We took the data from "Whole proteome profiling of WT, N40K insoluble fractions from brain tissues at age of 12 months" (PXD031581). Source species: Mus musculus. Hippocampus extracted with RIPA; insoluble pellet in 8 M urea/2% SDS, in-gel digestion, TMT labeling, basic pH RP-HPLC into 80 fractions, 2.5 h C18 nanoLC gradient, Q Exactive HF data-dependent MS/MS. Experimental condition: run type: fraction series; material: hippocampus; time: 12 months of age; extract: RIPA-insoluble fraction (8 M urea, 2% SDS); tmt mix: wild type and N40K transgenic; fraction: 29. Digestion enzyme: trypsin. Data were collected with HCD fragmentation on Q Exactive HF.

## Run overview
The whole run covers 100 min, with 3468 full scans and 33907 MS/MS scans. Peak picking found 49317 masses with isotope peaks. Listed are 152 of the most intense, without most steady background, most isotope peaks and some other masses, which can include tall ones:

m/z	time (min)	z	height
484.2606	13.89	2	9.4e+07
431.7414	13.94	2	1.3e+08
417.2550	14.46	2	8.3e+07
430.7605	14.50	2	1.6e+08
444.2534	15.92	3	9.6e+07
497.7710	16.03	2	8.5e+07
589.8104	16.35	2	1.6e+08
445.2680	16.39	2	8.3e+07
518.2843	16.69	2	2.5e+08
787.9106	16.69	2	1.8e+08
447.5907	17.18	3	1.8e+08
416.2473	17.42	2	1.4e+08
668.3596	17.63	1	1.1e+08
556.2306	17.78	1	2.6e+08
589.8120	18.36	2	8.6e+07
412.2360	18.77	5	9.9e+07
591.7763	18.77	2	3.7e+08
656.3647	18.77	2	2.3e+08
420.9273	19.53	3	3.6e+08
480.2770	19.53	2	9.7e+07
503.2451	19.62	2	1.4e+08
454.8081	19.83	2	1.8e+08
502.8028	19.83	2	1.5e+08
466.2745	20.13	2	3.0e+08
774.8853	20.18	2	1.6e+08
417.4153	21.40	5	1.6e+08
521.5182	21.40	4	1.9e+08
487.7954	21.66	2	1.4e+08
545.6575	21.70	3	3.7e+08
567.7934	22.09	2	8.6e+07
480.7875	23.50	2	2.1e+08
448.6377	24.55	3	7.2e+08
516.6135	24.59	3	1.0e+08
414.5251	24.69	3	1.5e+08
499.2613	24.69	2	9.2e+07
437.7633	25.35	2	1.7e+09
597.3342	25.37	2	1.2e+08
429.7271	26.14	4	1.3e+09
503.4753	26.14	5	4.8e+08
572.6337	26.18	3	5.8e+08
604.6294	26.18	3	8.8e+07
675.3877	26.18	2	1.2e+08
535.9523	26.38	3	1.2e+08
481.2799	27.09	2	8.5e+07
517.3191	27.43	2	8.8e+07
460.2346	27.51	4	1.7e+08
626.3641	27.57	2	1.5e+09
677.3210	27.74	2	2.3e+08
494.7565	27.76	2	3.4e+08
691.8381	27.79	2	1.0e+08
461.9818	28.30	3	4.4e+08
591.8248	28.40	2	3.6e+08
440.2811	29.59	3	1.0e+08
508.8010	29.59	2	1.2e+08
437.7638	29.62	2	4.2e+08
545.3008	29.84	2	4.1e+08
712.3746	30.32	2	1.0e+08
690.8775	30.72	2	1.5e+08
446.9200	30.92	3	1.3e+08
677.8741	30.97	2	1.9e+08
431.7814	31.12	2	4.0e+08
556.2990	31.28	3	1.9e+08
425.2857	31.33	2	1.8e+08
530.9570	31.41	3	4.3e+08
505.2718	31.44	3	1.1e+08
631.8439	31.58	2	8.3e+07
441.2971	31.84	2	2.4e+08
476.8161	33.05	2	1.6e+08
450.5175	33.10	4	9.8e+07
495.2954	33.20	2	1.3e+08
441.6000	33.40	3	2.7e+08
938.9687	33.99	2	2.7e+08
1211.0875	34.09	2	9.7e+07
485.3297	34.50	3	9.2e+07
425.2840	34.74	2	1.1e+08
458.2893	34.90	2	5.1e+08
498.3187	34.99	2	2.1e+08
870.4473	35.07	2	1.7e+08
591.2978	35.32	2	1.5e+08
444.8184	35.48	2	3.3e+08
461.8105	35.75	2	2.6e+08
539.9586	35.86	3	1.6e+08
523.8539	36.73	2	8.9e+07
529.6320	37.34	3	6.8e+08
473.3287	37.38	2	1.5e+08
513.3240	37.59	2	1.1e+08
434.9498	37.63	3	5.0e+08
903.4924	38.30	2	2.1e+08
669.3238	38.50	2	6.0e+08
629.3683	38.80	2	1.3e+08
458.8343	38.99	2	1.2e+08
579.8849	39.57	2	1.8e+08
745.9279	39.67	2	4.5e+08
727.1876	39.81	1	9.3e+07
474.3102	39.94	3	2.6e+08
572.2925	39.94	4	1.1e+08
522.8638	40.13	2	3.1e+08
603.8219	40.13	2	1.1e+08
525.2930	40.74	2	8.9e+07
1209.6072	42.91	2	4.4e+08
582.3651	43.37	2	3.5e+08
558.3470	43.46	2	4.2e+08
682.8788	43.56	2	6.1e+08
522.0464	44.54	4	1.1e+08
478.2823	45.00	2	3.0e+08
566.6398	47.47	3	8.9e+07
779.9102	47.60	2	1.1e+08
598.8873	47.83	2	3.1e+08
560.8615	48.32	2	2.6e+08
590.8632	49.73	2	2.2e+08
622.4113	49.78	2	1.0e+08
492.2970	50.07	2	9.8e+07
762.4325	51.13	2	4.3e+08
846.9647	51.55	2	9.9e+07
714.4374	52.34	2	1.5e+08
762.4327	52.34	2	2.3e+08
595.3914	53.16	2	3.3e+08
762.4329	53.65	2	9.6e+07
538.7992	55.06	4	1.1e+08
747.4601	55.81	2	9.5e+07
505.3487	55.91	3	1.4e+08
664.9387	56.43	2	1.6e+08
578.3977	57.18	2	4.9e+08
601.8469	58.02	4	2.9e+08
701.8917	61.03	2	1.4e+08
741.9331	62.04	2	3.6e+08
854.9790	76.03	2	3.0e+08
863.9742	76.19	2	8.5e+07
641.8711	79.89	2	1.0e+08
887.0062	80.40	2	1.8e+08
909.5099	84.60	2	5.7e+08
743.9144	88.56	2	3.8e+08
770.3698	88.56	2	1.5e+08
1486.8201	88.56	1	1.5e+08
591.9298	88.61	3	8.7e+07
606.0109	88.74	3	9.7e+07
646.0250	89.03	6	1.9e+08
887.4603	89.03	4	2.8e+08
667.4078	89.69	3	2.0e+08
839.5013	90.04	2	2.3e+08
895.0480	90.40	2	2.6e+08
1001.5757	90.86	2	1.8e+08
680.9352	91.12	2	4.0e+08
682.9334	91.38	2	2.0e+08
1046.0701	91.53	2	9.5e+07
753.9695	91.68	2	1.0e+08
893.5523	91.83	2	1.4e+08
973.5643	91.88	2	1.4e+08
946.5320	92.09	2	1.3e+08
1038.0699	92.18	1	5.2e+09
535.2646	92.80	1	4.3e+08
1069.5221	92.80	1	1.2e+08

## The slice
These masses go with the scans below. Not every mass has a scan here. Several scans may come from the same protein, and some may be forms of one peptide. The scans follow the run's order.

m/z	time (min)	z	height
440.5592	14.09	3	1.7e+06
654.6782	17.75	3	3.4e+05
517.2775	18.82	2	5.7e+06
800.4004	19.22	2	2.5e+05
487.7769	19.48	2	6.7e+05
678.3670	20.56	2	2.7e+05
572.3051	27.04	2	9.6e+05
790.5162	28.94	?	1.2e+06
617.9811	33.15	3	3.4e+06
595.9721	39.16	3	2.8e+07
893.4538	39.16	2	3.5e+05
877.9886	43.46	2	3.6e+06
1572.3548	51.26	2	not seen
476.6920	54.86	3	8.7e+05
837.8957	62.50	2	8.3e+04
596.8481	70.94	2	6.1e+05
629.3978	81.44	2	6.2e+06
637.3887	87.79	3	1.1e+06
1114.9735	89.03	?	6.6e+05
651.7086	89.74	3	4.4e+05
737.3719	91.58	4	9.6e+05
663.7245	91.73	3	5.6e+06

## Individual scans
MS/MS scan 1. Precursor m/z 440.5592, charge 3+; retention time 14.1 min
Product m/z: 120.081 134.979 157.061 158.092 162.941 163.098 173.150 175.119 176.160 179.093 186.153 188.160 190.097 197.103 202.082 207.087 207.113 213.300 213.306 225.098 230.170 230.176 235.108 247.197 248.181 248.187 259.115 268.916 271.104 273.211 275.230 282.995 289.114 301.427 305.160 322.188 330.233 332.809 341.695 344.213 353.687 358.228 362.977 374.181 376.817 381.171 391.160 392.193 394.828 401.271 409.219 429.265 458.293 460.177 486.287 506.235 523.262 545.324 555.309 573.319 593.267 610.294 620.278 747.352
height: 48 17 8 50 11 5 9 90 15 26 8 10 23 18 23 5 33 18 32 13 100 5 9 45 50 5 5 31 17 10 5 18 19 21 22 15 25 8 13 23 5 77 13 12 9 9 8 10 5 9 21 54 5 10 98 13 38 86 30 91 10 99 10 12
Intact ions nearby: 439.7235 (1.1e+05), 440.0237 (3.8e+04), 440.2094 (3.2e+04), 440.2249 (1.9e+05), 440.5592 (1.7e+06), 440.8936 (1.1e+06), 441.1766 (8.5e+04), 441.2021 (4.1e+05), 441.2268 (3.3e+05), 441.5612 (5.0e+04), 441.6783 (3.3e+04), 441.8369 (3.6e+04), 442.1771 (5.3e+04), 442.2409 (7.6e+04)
Call: [+229.1629]-QAGSHSNSFR - confident
Protein: Receptor-type tyrosine-protein phosphatase alpha (Ptpra, P18052)
Peaks accounted for: 120.081: immonium F, 158.092: y1-NH3, 175.119: y1, 197.103: internal SH-CO, 202.082: internal SN, 207.087: internal SH-H2O, 207.113: internal SF-CO, 225.098: internal SH, 230.170: tag ion, 235.108: internal SF, 271.104: internal SNS-H2O, 289.114: internal SNS, 305.160: y2-NH3, 322.188: y2, 330.233: a1, 358.228: b1, 374.181: y6++, 392.193: y3-NH3, 401.271: a2, 409.219: y3, 429.265: b2, 458.293: a3, 486.287: b3, 506.235: y4-NH3, 523.262: y4, 545.324: a4, 555.309: b4-H2O, 573.319: b4, 593.267: y5-NH3, 610.294: y5, 747.352: y6

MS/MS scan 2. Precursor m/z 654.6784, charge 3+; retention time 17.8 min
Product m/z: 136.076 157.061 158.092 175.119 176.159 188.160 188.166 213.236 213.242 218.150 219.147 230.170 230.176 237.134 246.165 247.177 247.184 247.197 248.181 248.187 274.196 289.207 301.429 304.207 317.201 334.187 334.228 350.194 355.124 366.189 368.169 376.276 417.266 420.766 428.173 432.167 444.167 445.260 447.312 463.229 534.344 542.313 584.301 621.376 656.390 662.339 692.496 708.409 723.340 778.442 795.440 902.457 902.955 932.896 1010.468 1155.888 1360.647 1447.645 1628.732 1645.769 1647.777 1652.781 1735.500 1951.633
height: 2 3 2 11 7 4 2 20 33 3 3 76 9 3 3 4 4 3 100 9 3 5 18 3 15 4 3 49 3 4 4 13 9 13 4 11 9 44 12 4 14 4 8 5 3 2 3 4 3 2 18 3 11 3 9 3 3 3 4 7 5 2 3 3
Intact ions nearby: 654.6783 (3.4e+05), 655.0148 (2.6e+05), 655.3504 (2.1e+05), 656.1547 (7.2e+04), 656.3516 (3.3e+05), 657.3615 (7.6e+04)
Call: [+229.1629]-SQPPREQDSSSSAK[+229.1629] - probable
Protein: Zinc finger and BTB domain-containing protein 38 (Zbtb38, Q3LR78)
Peaks accounted for: 230.170: tag ion, 289.207: a1, 317.201: b1, 376.276: y1, 417.266: a2, 445.260: b2, 447.312: y2, 534.344: y3, 542.313: b3, 584.301: b8++, 621.376: y4, 662.339: y10++, 708.409: y5, 723.340: internal PPREQD, 778.442: b5-NH3, 795.440: y6

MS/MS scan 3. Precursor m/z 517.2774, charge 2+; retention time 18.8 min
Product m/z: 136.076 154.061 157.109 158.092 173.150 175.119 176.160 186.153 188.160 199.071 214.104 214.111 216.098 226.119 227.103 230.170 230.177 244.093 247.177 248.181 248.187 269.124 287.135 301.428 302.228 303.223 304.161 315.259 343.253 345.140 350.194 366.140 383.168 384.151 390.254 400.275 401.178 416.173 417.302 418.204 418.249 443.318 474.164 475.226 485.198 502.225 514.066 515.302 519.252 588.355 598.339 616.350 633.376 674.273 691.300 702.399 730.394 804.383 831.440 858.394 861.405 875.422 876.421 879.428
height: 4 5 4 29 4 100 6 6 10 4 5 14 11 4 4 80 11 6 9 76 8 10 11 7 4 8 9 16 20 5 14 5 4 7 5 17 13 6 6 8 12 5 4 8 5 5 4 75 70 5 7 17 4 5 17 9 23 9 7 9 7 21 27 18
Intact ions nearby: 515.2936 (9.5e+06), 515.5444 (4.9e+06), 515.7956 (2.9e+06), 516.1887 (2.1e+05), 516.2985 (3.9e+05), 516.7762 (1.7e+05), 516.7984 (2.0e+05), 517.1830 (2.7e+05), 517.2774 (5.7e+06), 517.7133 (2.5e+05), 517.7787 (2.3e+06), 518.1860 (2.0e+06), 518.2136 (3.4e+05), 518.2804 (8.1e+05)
Call: [+229.1629]-LGDTNER - confident
Protein: Large ribosomal subunit protein bL17m (Mrpl17, Q9D8P4)
Peaks accounted for: 157.109: y1-H2O, 158.092: y1-NH3, 175.119: y1, 216.098: internal TN, 230.170: tag ion, 244.093: internal NE, 287.135: y2-NH3, 304.161: y2, 315.259: a1, 343.253: b1, 345.140: internal TNE, 400.275: b2, 401.178: y3-NH3, 418.204: y3, 502.225: y4-NH3, 515.302: b3, 519.252: y4, 588.355: a4, 598.339: b4-H2O, 616.350: b4, 674.273: y6-NH3, 691.300: y6, 702.399: a5, 730.394: b5

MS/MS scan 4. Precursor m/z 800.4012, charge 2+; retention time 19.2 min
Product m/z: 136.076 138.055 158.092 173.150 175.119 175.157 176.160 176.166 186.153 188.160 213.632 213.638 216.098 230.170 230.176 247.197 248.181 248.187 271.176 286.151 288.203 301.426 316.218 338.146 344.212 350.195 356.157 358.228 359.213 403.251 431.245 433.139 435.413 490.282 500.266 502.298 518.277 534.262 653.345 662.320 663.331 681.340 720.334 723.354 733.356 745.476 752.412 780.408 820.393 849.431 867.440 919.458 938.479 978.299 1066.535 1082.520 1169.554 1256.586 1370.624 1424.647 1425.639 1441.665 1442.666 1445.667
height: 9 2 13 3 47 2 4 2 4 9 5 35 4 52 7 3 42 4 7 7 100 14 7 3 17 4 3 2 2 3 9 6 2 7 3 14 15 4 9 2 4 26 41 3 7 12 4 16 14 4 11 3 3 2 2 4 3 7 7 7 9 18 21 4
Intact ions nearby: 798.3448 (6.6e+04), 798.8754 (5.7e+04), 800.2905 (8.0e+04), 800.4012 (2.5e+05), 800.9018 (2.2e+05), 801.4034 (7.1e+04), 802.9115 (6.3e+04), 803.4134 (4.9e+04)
Call: [+229.1629]-NSSYVSAQGSSQR - confident
Protein: Zinc finger and BTB domain-containing protein 38 (Zbtb38, Q3LR78)
Peaks accounted for: 136.076: immonium Y, 158.092: y1-NH3, 175.119: y1, 230.170: tag ion, 286.151: y2-NH3, 316.218: a1, 344.212: b1, 403.251: a2, 431.245: b2, 490.282: a3, 500.266: b3-H2O, 518.277: b3, 534.262: y5, 653.345: a4, 662.320: y6, 663.331: b4-H2O, 681.340: b4, 733.356: y7, 752.412: a5, 780.408: b5, 820.393: y8, 849.431: b6-H2O, 867.440: b6, 919.458: y9, 938.479: b7, 1066.535: b8, 1082.520: y10, 1169.554: y11, 1256.586: y12

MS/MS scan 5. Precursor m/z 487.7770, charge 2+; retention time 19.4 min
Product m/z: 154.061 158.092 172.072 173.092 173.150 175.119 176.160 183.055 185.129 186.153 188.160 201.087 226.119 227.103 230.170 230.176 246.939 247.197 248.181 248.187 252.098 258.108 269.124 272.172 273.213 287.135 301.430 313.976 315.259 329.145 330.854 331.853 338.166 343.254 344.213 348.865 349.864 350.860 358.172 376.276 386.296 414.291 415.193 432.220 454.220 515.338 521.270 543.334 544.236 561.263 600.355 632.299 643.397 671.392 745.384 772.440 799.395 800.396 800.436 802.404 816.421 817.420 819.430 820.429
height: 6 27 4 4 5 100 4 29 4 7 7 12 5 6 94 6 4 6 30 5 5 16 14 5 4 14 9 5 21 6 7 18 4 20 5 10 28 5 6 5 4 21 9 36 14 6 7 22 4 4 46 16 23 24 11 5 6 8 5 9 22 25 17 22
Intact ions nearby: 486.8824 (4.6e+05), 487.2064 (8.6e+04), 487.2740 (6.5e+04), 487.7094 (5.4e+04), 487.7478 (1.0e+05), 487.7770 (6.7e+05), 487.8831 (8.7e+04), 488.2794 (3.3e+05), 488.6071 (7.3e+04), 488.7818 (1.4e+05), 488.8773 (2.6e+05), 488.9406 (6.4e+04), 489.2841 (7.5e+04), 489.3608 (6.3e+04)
Call: [+229.1629]-LAEGAER - confident
Protein: Coatomer subunit beta' (Copb2, O55029) (or a close relative)
Peaks accounted for: 158.092: y1-NH3, 173.092: internal AE-CO, 175.119: y1, 201.087: internal AE, 230.170: tag ion, 258.108: internal AEG, 287.135: y2-NH3, 315.259: a1, 329.145: internal AEGA, 343.254: b1, 358.172: y3-NH3, 386.296: a2, 414.291: b2, 415.193: y4-NH3, 432.220: y4, 515.338: a3, 543.334: b3, 544.236: y5-NH3, 561.263: y5, 600.355: b4, 632.299: y6, 643.397: a5, 671.392: b5, 772.440: a6, 800.436: b6

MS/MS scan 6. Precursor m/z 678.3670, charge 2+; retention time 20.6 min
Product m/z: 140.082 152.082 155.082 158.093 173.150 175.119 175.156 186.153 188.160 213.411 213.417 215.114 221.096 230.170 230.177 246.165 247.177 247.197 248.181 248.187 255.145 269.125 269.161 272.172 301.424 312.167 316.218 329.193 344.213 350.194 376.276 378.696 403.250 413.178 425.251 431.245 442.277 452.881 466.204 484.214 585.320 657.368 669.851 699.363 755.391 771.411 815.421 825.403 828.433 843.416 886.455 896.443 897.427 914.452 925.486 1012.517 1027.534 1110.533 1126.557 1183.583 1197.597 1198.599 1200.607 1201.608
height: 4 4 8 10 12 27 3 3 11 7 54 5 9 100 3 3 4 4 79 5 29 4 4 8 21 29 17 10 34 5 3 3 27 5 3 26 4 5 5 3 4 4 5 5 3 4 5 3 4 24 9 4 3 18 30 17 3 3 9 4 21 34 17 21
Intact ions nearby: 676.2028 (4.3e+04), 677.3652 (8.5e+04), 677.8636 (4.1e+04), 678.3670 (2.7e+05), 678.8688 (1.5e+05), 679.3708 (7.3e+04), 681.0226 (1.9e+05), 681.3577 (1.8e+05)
Call: [+229.1629]-NSPGNGSALGPR - confident
Protein: Traf2 and NCK-interacting protein kinase (Tnik, P83510)
Peaks accounted for: 155.082: internal PG, 158.093: y1-NH3, 175.119: y1, 230.170: tag ion, 255.145: y2-NH3, 269.125: internal PGN, 272.172: y2, 312.167: y3-NH3, 316.218: a1, 329.193: y3, 344.213: b1, 403.250: a2, 413.178: internal PGNGS, 425.251: y4-NH3, 431.245: b2, 442.277: y4, 484.214: internal PGNGSA, 585.320: b4, 657.368: y7, 669.851: precursor-NH3++, 699.363: b5, 771.411: y8, 815.421: a7, 825.403: b7-H2O, 828.433: y9, 843.416: b7, 886.455: a8, 896.443: b8-H2O, 897.427: b8-NH3, 914.452: b8, 925.486: y10, 1012.517: y11, 1027.534: b9

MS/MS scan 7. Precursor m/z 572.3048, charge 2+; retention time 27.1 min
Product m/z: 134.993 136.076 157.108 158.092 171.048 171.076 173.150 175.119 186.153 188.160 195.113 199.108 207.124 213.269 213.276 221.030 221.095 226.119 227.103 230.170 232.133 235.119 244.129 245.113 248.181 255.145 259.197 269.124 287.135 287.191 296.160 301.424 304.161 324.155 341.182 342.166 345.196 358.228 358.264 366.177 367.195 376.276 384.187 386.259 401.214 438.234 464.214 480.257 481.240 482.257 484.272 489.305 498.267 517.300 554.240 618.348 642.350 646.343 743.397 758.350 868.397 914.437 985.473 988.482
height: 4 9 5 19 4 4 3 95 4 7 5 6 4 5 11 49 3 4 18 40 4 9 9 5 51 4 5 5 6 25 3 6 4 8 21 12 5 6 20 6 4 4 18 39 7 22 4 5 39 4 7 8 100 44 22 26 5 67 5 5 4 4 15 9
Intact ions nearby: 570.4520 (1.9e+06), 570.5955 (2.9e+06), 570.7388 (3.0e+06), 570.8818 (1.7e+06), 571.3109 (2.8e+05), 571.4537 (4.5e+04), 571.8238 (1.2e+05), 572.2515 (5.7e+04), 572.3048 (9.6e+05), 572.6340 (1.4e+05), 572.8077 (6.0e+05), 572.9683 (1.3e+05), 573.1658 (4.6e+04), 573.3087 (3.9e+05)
Call: [+229.1629]-GVMEPPER - confident
Protein: Capping protein inhibiting regulator of actin like (Cracdl, E9Q3M9)
Peaks accounted for: 157.108: y1-H2O, 158.092: y1-NH3, 175.119: y1, 195.113: internal PP, 199.108: internal EP-CO, 227.103: internal EP, 230.170: tag ion, 259.197: a1, 287.135: y2-NH3, 287.191: b1, 304.161: y2, 324.155: internal EPP, 358.264: a2, 384.187: y3-NH3, 386.259: b2, 401.214: y3, 480.257: y4-H2O, 481.240: y4-NH3, 489.305: a3, 498.267: y4, 517.300: b3, 618.348: a4, 646.343: b4, 743.397: b5, 758.350: y6

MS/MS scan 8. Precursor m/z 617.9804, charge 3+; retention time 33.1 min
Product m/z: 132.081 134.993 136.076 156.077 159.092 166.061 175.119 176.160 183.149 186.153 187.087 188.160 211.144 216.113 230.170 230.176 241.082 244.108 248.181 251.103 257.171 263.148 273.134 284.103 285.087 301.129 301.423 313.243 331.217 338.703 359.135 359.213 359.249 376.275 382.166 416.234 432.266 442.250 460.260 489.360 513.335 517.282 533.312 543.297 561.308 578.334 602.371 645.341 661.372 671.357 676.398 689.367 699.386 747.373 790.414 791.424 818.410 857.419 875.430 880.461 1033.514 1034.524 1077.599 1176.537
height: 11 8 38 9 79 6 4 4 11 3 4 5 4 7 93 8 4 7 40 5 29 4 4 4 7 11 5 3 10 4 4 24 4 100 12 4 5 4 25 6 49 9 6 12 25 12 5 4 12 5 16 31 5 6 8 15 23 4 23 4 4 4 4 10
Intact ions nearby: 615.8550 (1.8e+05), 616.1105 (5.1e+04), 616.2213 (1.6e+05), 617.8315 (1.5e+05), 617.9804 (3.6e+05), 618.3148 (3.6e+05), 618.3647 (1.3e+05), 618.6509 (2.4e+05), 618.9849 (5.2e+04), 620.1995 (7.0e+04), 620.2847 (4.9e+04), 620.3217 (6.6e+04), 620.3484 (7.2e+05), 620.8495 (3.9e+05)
Call: [+229.1629]-ETTQEGWDYHK[+229.1629] - confident
Protein: A-kinase anchor protein SPHKAP (Sphkap, Q6NSW3)
Peaks accounted for: 136.076: immonium Y, 159.092: immonium W, 216.113: internal GW-CO, 230.170: tag ion, 244.108: internal GW, 257.171: y2++, 273.134: internal YH-CO, 301.129: internal YH, 331.217: a1, 338.703: y3++, 359.135: internal GWD, 359.213: b1, 359.249: y1-NH3, 376.275: y1, 432.266: a2, 442.250: b2-H2O, 460.260: b2, 513.335: y2, 533.312: a3, 543.297: b3-H2O, 561.308: b3, 661.372: a4, 671.357: b4-H2O, 676.398: y3, 689.367: b4, 790.414: a5, 791.424: y4, 818.410: b5, 857.419: b6-H2O, 875.430: b6, 1034.524: y6, 1176.537: b8

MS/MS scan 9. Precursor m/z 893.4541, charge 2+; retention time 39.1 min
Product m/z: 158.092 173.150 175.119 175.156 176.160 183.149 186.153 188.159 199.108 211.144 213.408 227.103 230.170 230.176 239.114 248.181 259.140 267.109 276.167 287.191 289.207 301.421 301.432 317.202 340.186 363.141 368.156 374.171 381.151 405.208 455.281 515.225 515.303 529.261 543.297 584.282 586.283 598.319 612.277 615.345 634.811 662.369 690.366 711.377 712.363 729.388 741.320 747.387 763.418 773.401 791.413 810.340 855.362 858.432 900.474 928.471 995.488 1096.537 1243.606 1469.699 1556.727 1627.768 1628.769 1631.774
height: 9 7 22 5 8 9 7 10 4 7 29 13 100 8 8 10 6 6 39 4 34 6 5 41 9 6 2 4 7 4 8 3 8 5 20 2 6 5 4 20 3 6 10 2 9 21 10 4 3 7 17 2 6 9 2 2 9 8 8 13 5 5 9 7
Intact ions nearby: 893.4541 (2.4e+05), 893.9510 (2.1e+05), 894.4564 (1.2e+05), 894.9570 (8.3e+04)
Call: [+229.1629]-SPEFTHENPLETR - confident
Protein: Sodium/potassium-transporting ATPase subunit alpha-2 (Atp1a2, Q6PIE5)
Peaks accounted for: 158.092: y1-NH3, 175.119: y1, 183.149: internal PL-CO, 199.108: internal PE-CO, 211.144: internal PL, 227.103: internal PE, 230.170: tag ion, 239.114: internal TH, 259.140: y2-NH3, 267.109: internal HE, 276.167: y2, 289.207: a1, 317.202: b1, 340.186: internal PLE, 363.141: internal HEN-H2O, 368.156: internal THE, 374.171: internal PEF, 381.151: internal HEN, 405.208: y3, 515.225: internal EFTH, 515.303: a3, 529.261: b7++, 543.297: b3, 586.283: b8++, 598.319: y5-NH3, 612.277: internal PEFTH, 615.345: y5, 634.811: b9++, 662.369: a4, 690.366: b4, 711.377: y6-H2O, 712.363: y6-NH3, 729.388: y6, 741.320: internal PEFTHE, 763.418: a5, 773.401: b5-H2O, 791.413: b5, 858.432: y7, 900.474: a6, 928.471: b6, 995.488: y8, 1096.537: y9, 1243.606: y10, 1469.699: y12

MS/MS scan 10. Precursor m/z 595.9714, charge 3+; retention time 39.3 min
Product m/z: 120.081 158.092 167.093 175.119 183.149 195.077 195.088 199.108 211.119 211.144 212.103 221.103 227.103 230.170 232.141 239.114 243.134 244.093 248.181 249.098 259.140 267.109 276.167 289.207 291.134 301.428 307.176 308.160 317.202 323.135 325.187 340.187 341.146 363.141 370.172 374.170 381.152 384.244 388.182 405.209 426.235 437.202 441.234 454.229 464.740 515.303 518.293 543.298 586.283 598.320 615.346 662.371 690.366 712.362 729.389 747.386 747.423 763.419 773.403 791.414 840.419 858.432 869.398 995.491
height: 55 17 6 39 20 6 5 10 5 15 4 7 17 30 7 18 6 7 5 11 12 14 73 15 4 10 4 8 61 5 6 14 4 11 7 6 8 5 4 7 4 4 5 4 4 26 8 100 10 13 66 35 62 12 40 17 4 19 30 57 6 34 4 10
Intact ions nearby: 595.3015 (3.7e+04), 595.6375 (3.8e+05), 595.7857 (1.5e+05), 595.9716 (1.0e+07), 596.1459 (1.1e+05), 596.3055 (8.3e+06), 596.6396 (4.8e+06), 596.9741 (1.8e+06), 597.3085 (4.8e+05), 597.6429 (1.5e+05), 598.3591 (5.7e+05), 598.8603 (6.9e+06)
The same neutral mass as scan 9, at another charge and at about the same time. Recurring here: scan 9's b8++, y1, y2, y3, y5, y6, y7 and y8.
Call: [+229.1629]-SPEFTHENPLETR - confident
Protein: Sodium/potassium-transporting ATPase subunit alpha-2 (Atp1a2, Q6PIE5)
Peaks accounted for: 120.081: immonium F, 158.092: y1-NH3, 175.119: y1, 183.149: internal PL-CO, 199.108: internal PE-CO, 211.119: internal TH-CO, 211.144: internal PL, 212.103: internal NP, 221.103: internal TH-H2O, 227.103: internal PE, 230.170: tag ion, 239.114: internal TH, 243.134: internal LE, 244.093: internal EN, 249.098: internal HE-H2O, 259.140: y2-NH3, 267.109: internal HE, 276.167: y2, 289.207: a1, 317.202: b1, 323.135: internal ENP-H2O, 325.187: internal NPL, 340.187: internal PLE, 341.146: internal ENP, 363.141: internal HEN-H2O, 374.170: internal PEF, 381.152: internal HEN, 388.182: y3-NH3, 405.209: y3, 441.234: internal PLET, 454.229: internal ENPL, 464.740: b6++, 515.303: a3, 518.293: y4, 543.298: b3, 586.283: b8++, 598.320: y5-NH3, 615.346: y5, 662.371: a4, 690.366: b4, 712.362: y6-NH3, 729.389: y6, 763.419: a5, 773.403: b5-H2O, 791.414: b5, 840.419: y7-H2O, 858.432: y7, 995.491: y8

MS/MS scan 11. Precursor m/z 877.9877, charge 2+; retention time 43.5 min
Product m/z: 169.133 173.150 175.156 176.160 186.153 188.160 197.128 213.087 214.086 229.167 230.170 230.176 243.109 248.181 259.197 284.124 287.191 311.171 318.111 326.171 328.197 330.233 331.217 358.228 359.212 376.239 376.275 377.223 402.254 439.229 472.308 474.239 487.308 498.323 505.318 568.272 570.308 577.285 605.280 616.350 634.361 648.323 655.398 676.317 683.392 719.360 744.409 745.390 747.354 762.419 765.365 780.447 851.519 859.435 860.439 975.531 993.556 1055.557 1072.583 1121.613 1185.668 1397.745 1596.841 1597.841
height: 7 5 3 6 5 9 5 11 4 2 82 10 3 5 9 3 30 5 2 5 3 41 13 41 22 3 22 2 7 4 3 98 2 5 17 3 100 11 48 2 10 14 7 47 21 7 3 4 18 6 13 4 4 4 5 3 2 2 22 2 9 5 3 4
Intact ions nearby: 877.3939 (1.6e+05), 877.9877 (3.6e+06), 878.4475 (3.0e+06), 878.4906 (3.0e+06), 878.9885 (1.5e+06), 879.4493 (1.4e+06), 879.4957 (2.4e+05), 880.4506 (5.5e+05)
Call: [+229.1629]-GAPDLPVNQEEK[+229.1629] - confident
Protein: Capping protein inhibiting regulator of actin like (Cracdl, E9Q3M9)
Peaks accounted for: 169.133: internal PV-CO, 197.128: internal PV, 213.087: internal PD, 230.170: tag ion, 243.109: internal NQ, 259.197: a1, 284.124: internal APD, 287.191: b1, 311.171: internal PVN, 326.171: internal PDL, 330.233: a2, 358.228: b2, 376.275: y1, 439.229: internal PVNQ, 487.308: y2-H2O, 505.318: y2, 568.272: internal PVNQE, 570.308: b4, 616.350: y3-H2O, 634.361: y3, 655.398: a5, 683.392: b5, 744.409: y4-H2O, 745.390: y4-NH3, 762.419: y4, 780.447: b6, 859.435: y5-NH3, 860.439: y5-NH3 isotope, 975.531: y6, 993.556: b8, 1055.557: y7-NH3, 1072.583: y7, 1121.613: b9, 1185.668: y8, 1397.745: y10

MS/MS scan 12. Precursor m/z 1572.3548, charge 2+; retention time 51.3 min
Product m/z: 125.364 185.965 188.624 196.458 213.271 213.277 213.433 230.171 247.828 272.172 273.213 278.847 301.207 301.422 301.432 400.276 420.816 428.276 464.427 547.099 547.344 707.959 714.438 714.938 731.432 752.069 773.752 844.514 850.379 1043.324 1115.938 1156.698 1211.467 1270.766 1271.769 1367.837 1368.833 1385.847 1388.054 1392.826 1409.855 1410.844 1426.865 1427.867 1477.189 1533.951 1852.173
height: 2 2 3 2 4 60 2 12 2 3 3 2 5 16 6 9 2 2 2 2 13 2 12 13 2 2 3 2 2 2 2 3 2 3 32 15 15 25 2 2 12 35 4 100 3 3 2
Call: unassigned

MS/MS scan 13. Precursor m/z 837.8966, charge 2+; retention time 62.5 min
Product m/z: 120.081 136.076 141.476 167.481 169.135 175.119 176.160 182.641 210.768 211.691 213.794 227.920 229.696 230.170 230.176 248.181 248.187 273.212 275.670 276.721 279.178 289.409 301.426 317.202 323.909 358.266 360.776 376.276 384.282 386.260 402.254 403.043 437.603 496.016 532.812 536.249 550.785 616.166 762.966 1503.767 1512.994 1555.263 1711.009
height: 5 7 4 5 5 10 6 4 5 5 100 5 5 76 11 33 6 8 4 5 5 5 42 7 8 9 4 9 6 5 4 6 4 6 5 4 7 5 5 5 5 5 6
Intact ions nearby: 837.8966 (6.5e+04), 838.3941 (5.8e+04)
Call: unknown

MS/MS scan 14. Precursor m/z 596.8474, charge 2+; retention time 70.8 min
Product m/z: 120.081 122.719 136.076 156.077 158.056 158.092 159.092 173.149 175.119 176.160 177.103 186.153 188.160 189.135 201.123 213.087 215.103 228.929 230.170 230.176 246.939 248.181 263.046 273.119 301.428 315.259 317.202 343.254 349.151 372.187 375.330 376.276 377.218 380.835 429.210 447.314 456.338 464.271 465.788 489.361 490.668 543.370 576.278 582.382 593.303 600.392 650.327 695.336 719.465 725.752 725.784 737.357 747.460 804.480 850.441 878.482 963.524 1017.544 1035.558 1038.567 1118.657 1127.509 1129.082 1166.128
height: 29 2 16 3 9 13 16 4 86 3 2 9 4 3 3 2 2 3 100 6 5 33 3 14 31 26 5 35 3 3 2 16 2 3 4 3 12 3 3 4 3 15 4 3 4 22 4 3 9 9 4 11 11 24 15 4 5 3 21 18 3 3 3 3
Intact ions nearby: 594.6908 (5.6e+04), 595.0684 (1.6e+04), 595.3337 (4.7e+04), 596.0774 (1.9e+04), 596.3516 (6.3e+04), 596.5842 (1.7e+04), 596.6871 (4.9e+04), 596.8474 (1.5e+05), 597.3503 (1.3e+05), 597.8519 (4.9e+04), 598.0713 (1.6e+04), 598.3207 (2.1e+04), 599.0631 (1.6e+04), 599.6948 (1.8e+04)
Call: [+229.1629]-LLSGFGVDR - confident
Protein: Tensin-1 (Tns1, E9Q0S6)
Peaks accounted for: 120.081: immonium F, 158.092: y1-NH3, 175.119: y1, 201.123: internal LS, 215.103: internal VD, 230.170: tag ion, 273.119: y2-NH3, 315.259: a1, 343.254: b1, 349.151: internal SGFG, 372.187: y3-NH3, 429.210: y4-NH3, 456.338: b2, 543.370: b3, 576.278: y5-NH3, 582.382: b4-H2O, 593.303: y5, 600.392: b4, 650.327: y6, 719.465: a5, 737.357: y7, 747.460: b5, 804.480: b6, 850.441: y8

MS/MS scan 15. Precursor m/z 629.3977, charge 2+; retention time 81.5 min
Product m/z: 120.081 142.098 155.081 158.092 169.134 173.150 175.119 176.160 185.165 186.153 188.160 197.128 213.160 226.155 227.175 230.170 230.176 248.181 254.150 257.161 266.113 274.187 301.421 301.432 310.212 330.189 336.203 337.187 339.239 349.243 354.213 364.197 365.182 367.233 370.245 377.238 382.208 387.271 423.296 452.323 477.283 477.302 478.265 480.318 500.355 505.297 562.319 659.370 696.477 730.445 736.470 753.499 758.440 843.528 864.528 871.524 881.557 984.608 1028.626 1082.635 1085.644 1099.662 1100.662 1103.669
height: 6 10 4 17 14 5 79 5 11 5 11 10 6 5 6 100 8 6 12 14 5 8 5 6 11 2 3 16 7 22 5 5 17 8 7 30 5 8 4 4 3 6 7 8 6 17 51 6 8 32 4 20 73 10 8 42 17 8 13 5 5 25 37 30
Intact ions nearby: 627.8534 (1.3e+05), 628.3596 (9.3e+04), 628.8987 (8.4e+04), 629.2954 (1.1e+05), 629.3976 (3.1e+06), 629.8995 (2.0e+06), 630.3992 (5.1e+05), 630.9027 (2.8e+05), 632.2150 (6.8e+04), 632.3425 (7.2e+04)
Call: [+229.1629]-FQGPVLLVR - confident
Protein: Phosphatidylserine lipase ABHD16A (Abhd16a, Q9Z1Q2)
Peaks accounted for: 120.081: immonium F, 155.081: internal GP, 158.092: y1-NH3, 169.134: internal PV-CO, 175.119: y1, 185.165: internal VL-CO, 197.128: internal PV, 213.160: internal VL, 227.175: internal LL, 230.170: tag ion, 254.150: internal GPV, 257.161: y2-NH3, 274.187: y2, 310.212: internal PVL, 349.243: a1, 367.233: internal GPVL, 370.245: y3-NH3, 377.238: b1, 382.208: internal QGPV, 387.271: y3, 423.296: internal PVLL, 477.302: a2, 500.355: y4, 505.297: b2, 562.319: b3, 659.370: b4, 696.477: y6, 730.445: a5, 736.470: y7-NH3, 753.499: y7, 758.440: b5, 843.528: a6, 864.528: y8-NH3, 871.524: b6, 881.557: y8, 984.608: b7

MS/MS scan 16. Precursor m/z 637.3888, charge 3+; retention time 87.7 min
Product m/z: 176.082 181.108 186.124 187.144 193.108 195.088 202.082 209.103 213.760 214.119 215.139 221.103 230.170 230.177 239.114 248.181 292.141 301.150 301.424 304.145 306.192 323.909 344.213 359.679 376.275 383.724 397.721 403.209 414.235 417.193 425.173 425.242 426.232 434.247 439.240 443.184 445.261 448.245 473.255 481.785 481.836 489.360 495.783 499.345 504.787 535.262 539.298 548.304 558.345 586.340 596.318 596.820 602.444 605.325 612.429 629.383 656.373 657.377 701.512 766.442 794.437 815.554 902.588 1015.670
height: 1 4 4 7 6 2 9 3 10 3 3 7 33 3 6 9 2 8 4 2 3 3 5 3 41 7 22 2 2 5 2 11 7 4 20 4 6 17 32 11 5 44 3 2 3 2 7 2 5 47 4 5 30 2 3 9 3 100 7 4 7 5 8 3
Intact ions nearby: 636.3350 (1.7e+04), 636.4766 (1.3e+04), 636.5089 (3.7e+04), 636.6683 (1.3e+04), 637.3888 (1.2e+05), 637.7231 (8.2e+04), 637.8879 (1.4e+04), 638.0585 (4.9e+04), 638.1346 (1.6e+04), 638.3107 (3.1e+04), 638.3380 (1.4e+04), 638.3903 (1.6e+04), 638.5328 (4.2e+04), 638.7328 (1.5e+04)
Call: [+229.1629]-NELAHTLSNVILK[+229.1629] - confident
Protein: A-kinase anchor protein SPHKAP (Sphkap, Q6NSW3)
Peaks accounted for: 181.108: internal AH-CO, 186.124: internal NV-CO, 187.144: internal TL-CO, 202.082: internal SN, 209.103: internal AH, 214.119: internal NV, 215.139: internal TL, 221.103: internal HT-H2O, 230.170: tag ion, 239.114: internal HT, 301.150: internal SNV, 344.213: b1, 376.275: y1, 397.721: b5++, 414.235: internal LSNV, 439.240: b6-H2O++, 445.261: a2, 448.245: b6++, 473.255: b2, 489.360: y2, 495.783: b7-H2O++, 504.787: b7++, 539.298: b8-H2O++, 548.304: b8++, 558.345: a3, 586.340: b3, 596.318: b9-H2O++, 596.820: b9-H2O++ isotope, 602.444: y3, 605.325: b9++, 629.383: a4, 657.377: b4, 701.512: y4, 766.442: a5, 794.437: b5, 815.554: y5, 902.588: y6, 1015.670: y7

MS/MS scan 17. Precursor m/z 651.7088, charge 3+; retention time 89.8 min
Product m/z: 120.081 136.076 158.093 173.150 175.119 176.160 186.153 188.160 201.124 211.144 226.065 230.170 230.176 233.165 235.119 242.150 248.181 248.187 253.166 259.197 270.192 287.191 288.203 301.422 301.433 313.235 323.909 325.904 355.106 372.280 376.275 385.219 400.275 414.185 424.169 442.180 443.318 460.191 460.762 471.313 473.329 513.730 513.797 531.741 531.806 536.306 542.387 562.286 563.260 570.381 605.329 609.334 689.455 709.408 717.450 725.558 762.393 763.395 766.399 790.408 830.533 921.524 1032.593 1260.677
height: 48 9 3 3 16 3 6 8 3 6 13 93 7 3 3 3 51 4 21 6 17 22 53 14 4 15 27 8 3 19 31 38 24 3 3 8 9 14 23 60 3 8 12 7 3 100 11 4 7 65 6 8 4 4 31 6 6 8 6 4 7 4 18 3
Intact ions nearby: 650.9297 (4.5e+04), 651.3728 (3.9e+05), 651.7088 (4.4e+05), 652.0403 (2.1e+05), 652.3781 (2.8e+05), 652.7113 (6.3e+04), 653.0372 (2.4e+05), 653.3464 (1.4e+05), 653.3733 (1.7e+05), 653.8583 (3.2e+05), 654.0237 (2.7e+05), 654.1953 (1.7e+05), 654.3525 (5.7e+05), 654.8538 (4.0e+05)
Call: [+229.1629]-GLAVFISDIRN[+0.9840]C[+57.0215]K[+229.1629] with an M+1 precursor - probable
Protein: AP-2 complex subunit alpha-1 (Ap2a1, P17426) (or a close relative)
Peaks accounted for: 120.081: immonium F, 201.124: internal IS, 230.170: tag ion, 259.197: a1, 270.192: internal IR, 287.191: b1, 372.280: a2, 376.275: y1, 385.219: internal DIR, 400.275: b2, 443.318: a3, 460.762: y5++, 471.313: b3, 536.306: y2, 542.387: a4, 570.381: b4, 609.334: y8-H2O++, 689.455: a5, 717.450: b5, 790.408: y4-NH3, 830.533: b6, 1032.593: b8

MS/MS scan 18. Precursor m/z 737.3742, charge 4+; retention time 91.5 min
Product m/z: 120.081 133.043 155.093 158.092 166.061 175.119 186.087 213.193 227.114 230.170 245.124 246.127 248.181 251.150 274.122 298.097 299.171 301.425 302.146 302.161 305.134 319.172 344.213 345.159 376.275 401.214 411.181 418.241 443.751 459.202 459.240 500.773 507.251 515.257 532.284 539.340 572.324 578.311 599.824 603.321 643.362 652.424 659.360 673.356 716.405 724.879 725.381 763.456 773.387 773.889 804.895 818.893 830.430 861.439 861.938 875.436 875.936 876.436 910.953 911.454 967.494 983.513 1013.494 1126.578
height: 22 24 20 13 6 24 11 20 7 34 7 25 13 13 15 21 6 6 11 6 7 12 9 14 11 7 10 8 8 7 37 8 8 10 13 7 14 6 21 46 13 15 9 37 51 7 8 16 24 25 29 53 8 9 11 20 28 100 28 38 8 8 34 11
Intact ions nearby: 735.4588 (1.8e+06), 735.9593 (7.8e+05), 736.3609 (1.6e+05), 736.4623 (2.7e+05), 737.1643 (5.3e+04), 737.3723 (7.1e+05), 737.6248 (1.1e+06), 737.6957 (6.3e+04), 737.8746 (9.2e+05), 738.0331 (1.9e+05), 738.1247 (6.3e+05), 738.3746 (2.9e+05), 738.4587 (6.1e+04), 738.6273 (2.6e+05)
Call: [+229.1629]-NDLASRNPTFMC[+57.0215]LALHC[+57.0215]IANVGSR - confident
Protein: AP-2 complex subunit alpha-1 (Ap2a1, P17426)
Peaks accounted for: 120.081: immonium F, 133.043: immonium C(cam), 158.092: y1-NH3, 175.119: y1, 186.087: internal AN, 230.170: tag ion, 245.124: y2-NH3, 246.127: internal C[+57.0215]L-CO, 251.150: internal LH, 274.122: internal C[+57.0215]L, 298.097: internal HC[+57.0215], 299.171: internal IAN, 302.146: y3-NH3, 302.161: y6++, 319.172: y3, 344.213: b1, 345.159: internal C[+57.0215]LA, 401.214: y4-NH3, 411.181: internal LHC[+57.0215], 418.241: y4, 443.751: b6++, 459.202: internal C[+57.0215]IAN, 459.240: b2, 500.773: b7++, 507.251: y9++, 515.257: y5-NH3, 532.284: y5, 572.324: b3, 599.824: b9++, 603.321: y6, 643.362: b4, 673.356: b10++, 716.405: y7, 818.893: b12++, 875.436: b13++, 875.936: b13++ isotope, 876.436: y8, 910.953: b14++, 911.454: b14++ isotope, 967.494: b15++, 983.513: b7-NH3, 1013.494: y9, 1126.578: y10

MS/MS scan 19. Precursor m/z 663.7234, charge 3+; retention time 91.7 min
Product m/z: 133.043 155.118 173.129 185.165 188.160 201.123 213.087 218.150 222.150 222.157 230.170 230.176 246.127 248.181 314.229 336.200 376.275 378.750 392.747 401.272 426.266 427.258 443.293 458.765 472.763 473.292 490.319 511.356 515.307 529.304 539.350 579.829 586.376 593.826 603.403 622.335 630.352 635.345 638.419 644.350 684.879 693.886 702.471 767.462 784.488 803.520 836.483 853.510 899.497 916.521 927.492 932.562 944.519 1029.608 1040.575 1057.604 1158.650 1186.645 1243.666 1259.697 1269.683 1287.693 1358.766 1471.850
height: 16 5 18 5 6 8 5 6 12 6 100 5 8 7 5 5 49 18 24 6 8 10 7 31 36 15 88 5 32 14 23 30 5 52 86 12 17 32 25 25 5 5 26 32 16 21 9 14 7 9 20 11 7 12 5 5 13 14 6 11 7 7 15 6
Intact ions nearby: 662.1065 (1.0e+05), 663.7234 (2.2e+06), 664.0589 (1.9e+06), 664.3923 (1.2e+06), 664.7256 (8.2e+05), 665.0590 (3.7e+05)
Call: [+229.1629]-GRLVEC[+57.0215]LETVLNK[+229.1629] - confident
Protein: AP-2 complex subunit alpha-1 (Ap2a1, P17426)
Peaks accounted for: 133.043: immonium C(cam), 173.129: internal TV-CO, 201.123: internal TV, 222.150: b2++, 230.170: tag ion, 376.275: y1, 392.747: b5++, 426.266: b2-NH3, 443.293: b2, 472.763: b6++, 473.292: y2-NH3, 490.319: y2, 529.304: b7++, 539.350: b3-NH3, 586.376: y3-NH3, 593.826: b8++, 603.403: y3, 635.345: b9-H2O++, 638.419: b4-NH3, 644.350: b9++, 684.879: b10-H2O++, 693.886: b10++, 702.471: y4, 767.462: b5-NH3, 784.488: b5, 803.520: y5, 916.521: a6, 927.492: b6-NH3, 932.562: y6, 944.519: b6, 1029.608: a7, 1040.575: b7-NH3, 1057.604: b7, 1158.650: a8, 1186.645: b8, 1259.697: a9, 1269.683: b9-H2O, 1287.693: b9

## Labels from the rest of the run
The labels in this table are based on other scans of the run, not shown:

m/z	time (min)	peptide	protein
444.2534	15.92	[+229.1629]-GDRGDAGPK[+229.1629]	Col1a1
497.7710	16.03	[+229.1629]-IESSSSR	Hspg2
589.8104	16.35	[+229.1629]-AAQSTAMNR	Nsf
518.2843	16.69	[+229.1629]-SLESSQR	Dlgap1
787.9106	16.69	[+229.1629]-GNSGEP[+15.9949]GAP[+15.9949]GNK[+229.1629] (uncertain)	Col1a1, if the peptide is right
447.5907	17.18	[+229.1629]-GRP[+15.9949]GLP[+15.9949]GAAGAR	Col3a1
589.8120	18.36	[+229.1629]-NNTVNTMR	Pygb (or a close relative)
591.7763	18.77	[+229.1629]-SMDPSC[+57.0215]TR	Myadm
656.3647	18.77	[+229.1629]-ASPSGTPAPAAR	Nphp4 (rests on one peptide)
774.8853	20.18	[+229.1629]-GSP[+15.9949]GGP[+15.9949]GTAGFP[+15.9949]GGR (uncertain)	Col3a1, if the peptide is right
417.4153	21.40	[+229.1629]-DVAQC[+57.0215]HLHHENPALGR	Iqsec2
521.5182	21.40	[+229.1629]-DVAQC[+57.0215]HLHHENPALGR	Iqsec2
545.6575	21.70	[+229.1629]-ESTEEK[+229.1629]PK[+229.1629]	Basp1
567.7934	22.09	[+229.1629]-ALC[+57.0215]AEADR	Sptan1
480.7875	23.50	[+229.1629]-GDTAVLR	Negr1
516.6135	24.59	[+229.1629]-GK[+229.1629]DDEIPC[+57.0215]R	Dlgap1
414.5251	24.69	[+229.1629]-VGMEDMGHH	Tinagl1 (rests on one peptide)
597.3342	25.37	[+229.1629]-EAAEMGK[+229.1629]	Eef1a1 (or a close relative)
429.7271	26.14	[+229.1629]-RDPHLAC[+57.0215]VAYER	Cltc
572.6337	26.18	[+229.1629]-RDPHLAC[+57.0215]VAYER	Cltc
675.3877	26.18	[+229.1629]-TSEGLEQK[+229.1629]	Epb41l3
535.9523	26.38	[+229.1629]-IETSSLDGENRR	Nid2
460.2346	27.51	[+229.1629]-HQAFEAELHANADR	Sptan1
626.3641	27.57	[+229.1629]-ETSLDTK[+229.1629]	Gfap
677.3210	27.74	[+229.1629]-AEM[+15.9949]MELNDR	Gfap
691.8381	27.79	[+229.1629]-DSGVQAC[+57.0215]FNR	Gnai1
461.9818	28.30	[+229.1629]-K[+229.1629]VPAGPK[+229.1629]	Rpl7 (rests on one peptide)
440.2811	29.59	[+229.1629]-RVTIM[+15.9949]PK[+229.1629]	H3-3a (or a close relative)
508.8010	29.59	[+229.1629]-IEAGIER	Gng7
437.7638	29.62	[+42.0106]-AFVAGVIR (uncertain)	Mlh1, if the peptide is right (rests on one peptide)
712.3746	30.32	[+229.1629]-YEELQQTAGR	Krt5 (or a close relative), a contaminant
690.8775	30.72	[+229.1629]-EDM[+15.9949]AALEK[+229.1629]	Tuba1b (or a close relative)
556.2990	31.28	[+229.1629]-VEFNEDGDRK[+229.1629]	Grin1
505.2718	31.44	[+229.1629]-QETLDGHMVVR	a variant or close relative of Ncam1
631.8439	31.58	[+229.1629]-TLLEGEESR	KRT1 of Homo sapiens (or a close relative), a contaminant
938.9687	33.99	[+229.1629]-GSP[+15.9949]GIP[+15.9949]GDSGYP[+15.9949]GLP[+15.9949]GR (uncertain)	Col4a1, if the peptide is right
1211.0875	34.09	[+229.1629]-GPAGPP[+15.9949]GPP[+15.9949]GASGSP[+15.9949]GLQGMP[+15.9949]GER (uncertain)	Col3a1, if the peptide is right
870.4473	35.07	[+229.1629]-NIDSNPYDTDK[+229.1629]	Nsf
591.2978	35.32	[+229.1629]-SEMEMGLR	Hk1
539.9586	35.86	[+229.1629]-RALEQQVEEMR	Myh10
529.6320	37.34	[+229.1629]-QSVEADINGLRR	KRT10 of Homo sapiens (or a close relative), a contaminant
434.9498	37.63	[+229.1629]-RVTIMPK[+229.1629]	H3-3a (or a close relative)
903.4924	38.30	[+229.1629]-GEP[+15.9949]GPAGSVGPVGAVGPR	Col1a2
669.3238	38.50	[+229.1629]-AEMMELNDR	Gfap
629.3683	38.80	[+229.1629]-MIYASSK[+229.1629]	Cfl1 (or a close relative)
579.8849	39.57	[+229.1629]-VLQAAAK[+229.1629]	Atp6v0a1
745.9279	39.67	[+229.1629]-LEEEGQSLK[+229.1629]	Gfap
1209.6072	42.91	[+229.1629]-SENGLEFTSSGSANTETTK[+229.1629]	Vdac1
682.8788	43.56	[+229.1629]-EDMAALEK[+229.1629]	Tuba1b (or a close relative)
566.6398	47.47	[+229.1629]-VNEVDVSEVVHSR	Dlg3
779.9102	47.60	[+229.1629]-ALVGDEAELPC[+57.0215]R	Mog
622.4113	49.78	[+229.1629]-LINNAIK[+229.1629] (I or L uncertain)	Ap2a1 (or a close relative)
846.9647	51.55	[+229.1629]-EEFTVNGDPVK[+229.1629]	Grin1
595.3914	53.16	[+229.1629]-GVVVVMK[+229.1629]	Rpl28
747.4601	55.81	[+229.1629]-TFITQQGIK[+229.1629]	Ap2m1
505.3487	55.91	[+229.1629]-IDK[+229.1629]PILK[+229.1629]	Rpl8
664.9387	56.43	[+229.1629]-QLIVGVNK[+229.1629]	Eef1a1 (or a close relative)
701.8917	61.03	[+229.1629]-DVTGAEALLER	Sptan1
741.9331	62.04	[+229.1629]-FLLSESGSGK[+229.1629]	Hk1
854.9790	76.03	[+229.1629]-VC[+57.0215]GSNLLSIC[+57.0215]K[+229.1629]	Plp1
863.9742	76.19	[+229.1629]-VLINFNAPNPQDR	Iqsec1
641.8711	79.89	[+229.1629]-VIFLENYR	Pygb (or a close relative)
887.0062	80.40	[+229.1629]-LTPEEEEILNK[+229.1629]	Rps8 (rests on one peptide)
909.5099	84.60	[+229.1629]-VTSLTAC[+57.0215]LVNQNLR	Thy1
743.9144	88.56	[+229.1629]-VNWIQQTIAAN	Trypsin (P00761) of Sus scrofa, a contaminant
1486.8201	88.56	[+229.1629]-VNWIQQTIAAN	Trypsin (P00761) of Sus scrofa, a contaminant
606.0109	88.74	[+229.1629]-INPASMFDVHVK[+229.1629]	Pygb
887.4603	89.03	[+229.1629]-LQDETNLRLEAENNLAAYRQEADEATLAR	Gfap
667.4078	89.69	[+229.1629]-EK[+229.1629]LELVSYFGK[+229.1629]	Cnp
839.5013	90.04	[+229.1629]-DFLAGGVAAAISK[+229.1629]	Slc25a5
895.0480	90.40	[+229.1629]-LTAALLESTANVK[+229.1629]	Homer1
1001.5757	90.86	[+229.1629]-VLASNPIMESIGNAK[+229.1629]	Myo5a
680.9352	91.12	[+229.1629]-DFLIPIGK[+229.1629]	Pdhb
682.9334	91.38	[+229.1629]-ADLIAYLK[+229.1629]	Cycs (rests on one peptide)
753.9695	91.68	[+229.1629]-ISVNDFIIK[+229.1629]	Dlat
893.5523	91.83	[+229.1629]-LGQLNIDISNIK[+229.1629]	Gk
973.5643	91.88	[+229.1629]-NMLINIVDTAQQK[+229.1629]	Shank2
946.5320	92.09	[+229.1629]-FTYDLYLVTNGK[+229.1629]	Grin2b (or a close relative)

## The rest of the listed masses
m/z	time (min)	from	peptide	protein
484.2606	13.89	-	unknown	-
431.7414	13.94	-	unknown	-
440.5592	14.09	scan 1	[+229.1629]-QAGSHSNSFR	Ptpra
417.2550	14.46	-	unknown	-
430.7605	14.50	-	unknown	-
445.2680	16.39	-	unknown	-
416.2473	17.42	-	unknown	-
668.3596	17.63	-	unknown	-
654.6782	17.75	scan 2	[+229.1629]-SQPPREQDSSSSAK[+229.1629]	Zbtb38
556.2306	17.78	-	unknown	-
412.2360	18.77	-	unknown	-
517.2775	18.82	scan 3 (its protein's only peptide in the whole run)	[+229.1629]-LGDTNER	Mrpl17 (rests on one peptide)
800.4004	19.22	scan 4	[+229.1629]-NSSYVSAQGSSQR	Zbtb38
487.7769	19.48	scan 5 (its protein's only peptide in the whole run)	[+229.1629]-LAEGAER	Copb2 (or a close relative) (rests on one peptide)
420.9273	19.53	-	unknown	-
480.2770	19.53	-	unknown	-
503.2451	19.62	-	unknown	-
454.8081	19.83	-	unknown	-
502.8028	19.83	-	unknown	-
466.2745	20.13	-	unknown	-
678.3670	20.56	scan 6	[+229.1629]-NSPGNGSALGPR	Tnik
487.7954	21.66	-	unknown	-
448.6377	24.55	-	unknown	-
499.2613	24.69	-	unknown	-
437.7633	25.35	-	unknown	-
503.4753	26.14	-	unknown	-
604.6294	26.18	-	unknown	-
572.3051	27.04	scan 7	[+229.1629]-GVMEPPER	Cracdl
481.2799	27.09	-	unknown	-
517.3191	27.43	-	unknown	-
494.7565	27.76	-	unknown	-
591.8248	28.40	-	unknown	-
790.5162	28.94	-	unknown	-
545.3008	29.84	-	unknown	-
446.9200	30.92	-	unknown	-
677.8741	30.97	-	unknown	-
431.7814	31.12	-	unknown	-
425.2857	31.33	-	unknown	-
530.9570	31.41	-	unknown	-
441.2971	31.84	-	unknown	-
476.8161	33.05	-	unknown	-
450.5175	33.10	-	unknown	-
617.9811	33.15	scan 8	[+229.1629]-ETTQEGWDYHK[+229.1629]	Sphkap
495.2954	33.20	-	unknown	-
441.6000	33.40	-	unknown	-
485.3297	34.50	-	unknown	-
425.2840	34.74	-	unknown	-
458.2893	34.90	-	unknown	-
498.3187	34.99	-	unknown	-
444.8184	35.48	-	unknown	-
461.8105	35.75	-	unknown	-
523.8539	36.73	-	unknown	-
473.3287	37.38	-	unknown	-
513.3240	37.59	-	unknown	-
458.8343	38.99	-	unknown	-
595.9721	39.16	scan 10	[+229.1629]-SPEFTHENPLETR	Atp1a2
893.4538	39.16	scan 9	[+229.1629]-SPEFTHENPLETR	Atp1a2
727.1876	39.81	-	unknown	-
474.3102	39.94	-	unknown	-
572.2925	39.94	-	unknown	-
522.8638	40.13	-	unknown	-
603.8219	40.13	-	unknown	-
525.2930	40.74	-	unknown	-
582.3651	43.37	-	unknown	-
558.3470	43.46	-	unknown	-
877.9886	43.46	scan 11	[+229.1629]-GAPDLPVNQEEK[+229.1629]	Cracdl
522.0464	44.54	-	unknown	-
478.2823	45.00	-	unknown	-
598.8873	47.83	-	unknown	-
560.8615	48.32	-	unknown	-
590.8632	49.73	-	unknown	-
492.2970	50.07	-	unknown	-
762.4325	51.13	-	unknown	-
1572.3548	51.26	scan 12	unknown	-
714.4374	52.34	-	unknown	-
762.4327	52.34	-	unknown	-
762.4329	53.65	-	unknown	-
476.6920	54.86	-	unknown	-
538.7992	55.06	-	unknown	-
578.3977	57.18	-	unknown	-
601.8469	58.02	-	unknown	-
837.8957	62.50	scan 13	unknown	-
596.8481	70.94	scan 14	[+229.1629]-LLSGFGVDR	Tns1
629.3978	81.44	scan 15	[+229.1629]-FQGPVLLVR	Abhd16a
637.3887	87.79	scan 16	[+229.1629]-NELAHTLSNVILK[+229.1629]	Sphkap
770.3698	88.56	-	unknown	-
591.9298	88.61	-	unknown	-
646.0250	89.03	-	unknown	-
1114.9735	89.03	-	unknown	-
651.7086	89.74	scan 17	[+229.1629]-GLAVFISDIRN[+0.9840]C[+57.0215]K[+229.1629] with an M+1 precursor	Ap2a1 (or a close relative)
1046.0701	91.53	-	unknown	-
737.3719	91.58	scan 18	[+229.1629]-NDLASRNPTFMC[+57.0215]LALHC[+57.0215]IANVGSR	Ap2a1
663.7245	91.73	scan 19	[+229.1629]-GRLVEC[+57.0215]LETVLNK[+229.1629]	Ap2a1
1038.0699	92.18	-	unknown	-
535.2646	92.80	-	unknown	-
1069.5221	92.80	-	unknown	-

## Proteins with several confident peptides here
- Scans 2 and 4: 2 peptides of Zinc finger and BTB domain-containing protein 38 (Zbtb38, Q3LR78). These scans cover residues 234-247 and 581-593 of its 1197 residues.
- Scans 7 and 11: 2 peptides of Capping protein inhibiting regulator of actin like (Cracdl, E9Q3M9). These scans cover residues 455-462 and 1049-1060 of its 1175 residues.
- Scans 8 and 16: 2 peptides of A-kinase anchor protein SPHKAP (Sphkap, Q6NSW3). These scans cover residues 249-259 and 665-677 of its 1687 residues.
- Scans 17, 18 and 19: 3 peptides of AP-2 complex subunit alpha-1 (Ap2a1, P17426). These scans cover residues 12-24, 118-141 and 278-290 of its 977 residues. 1 of the peptides could also come from a close relative.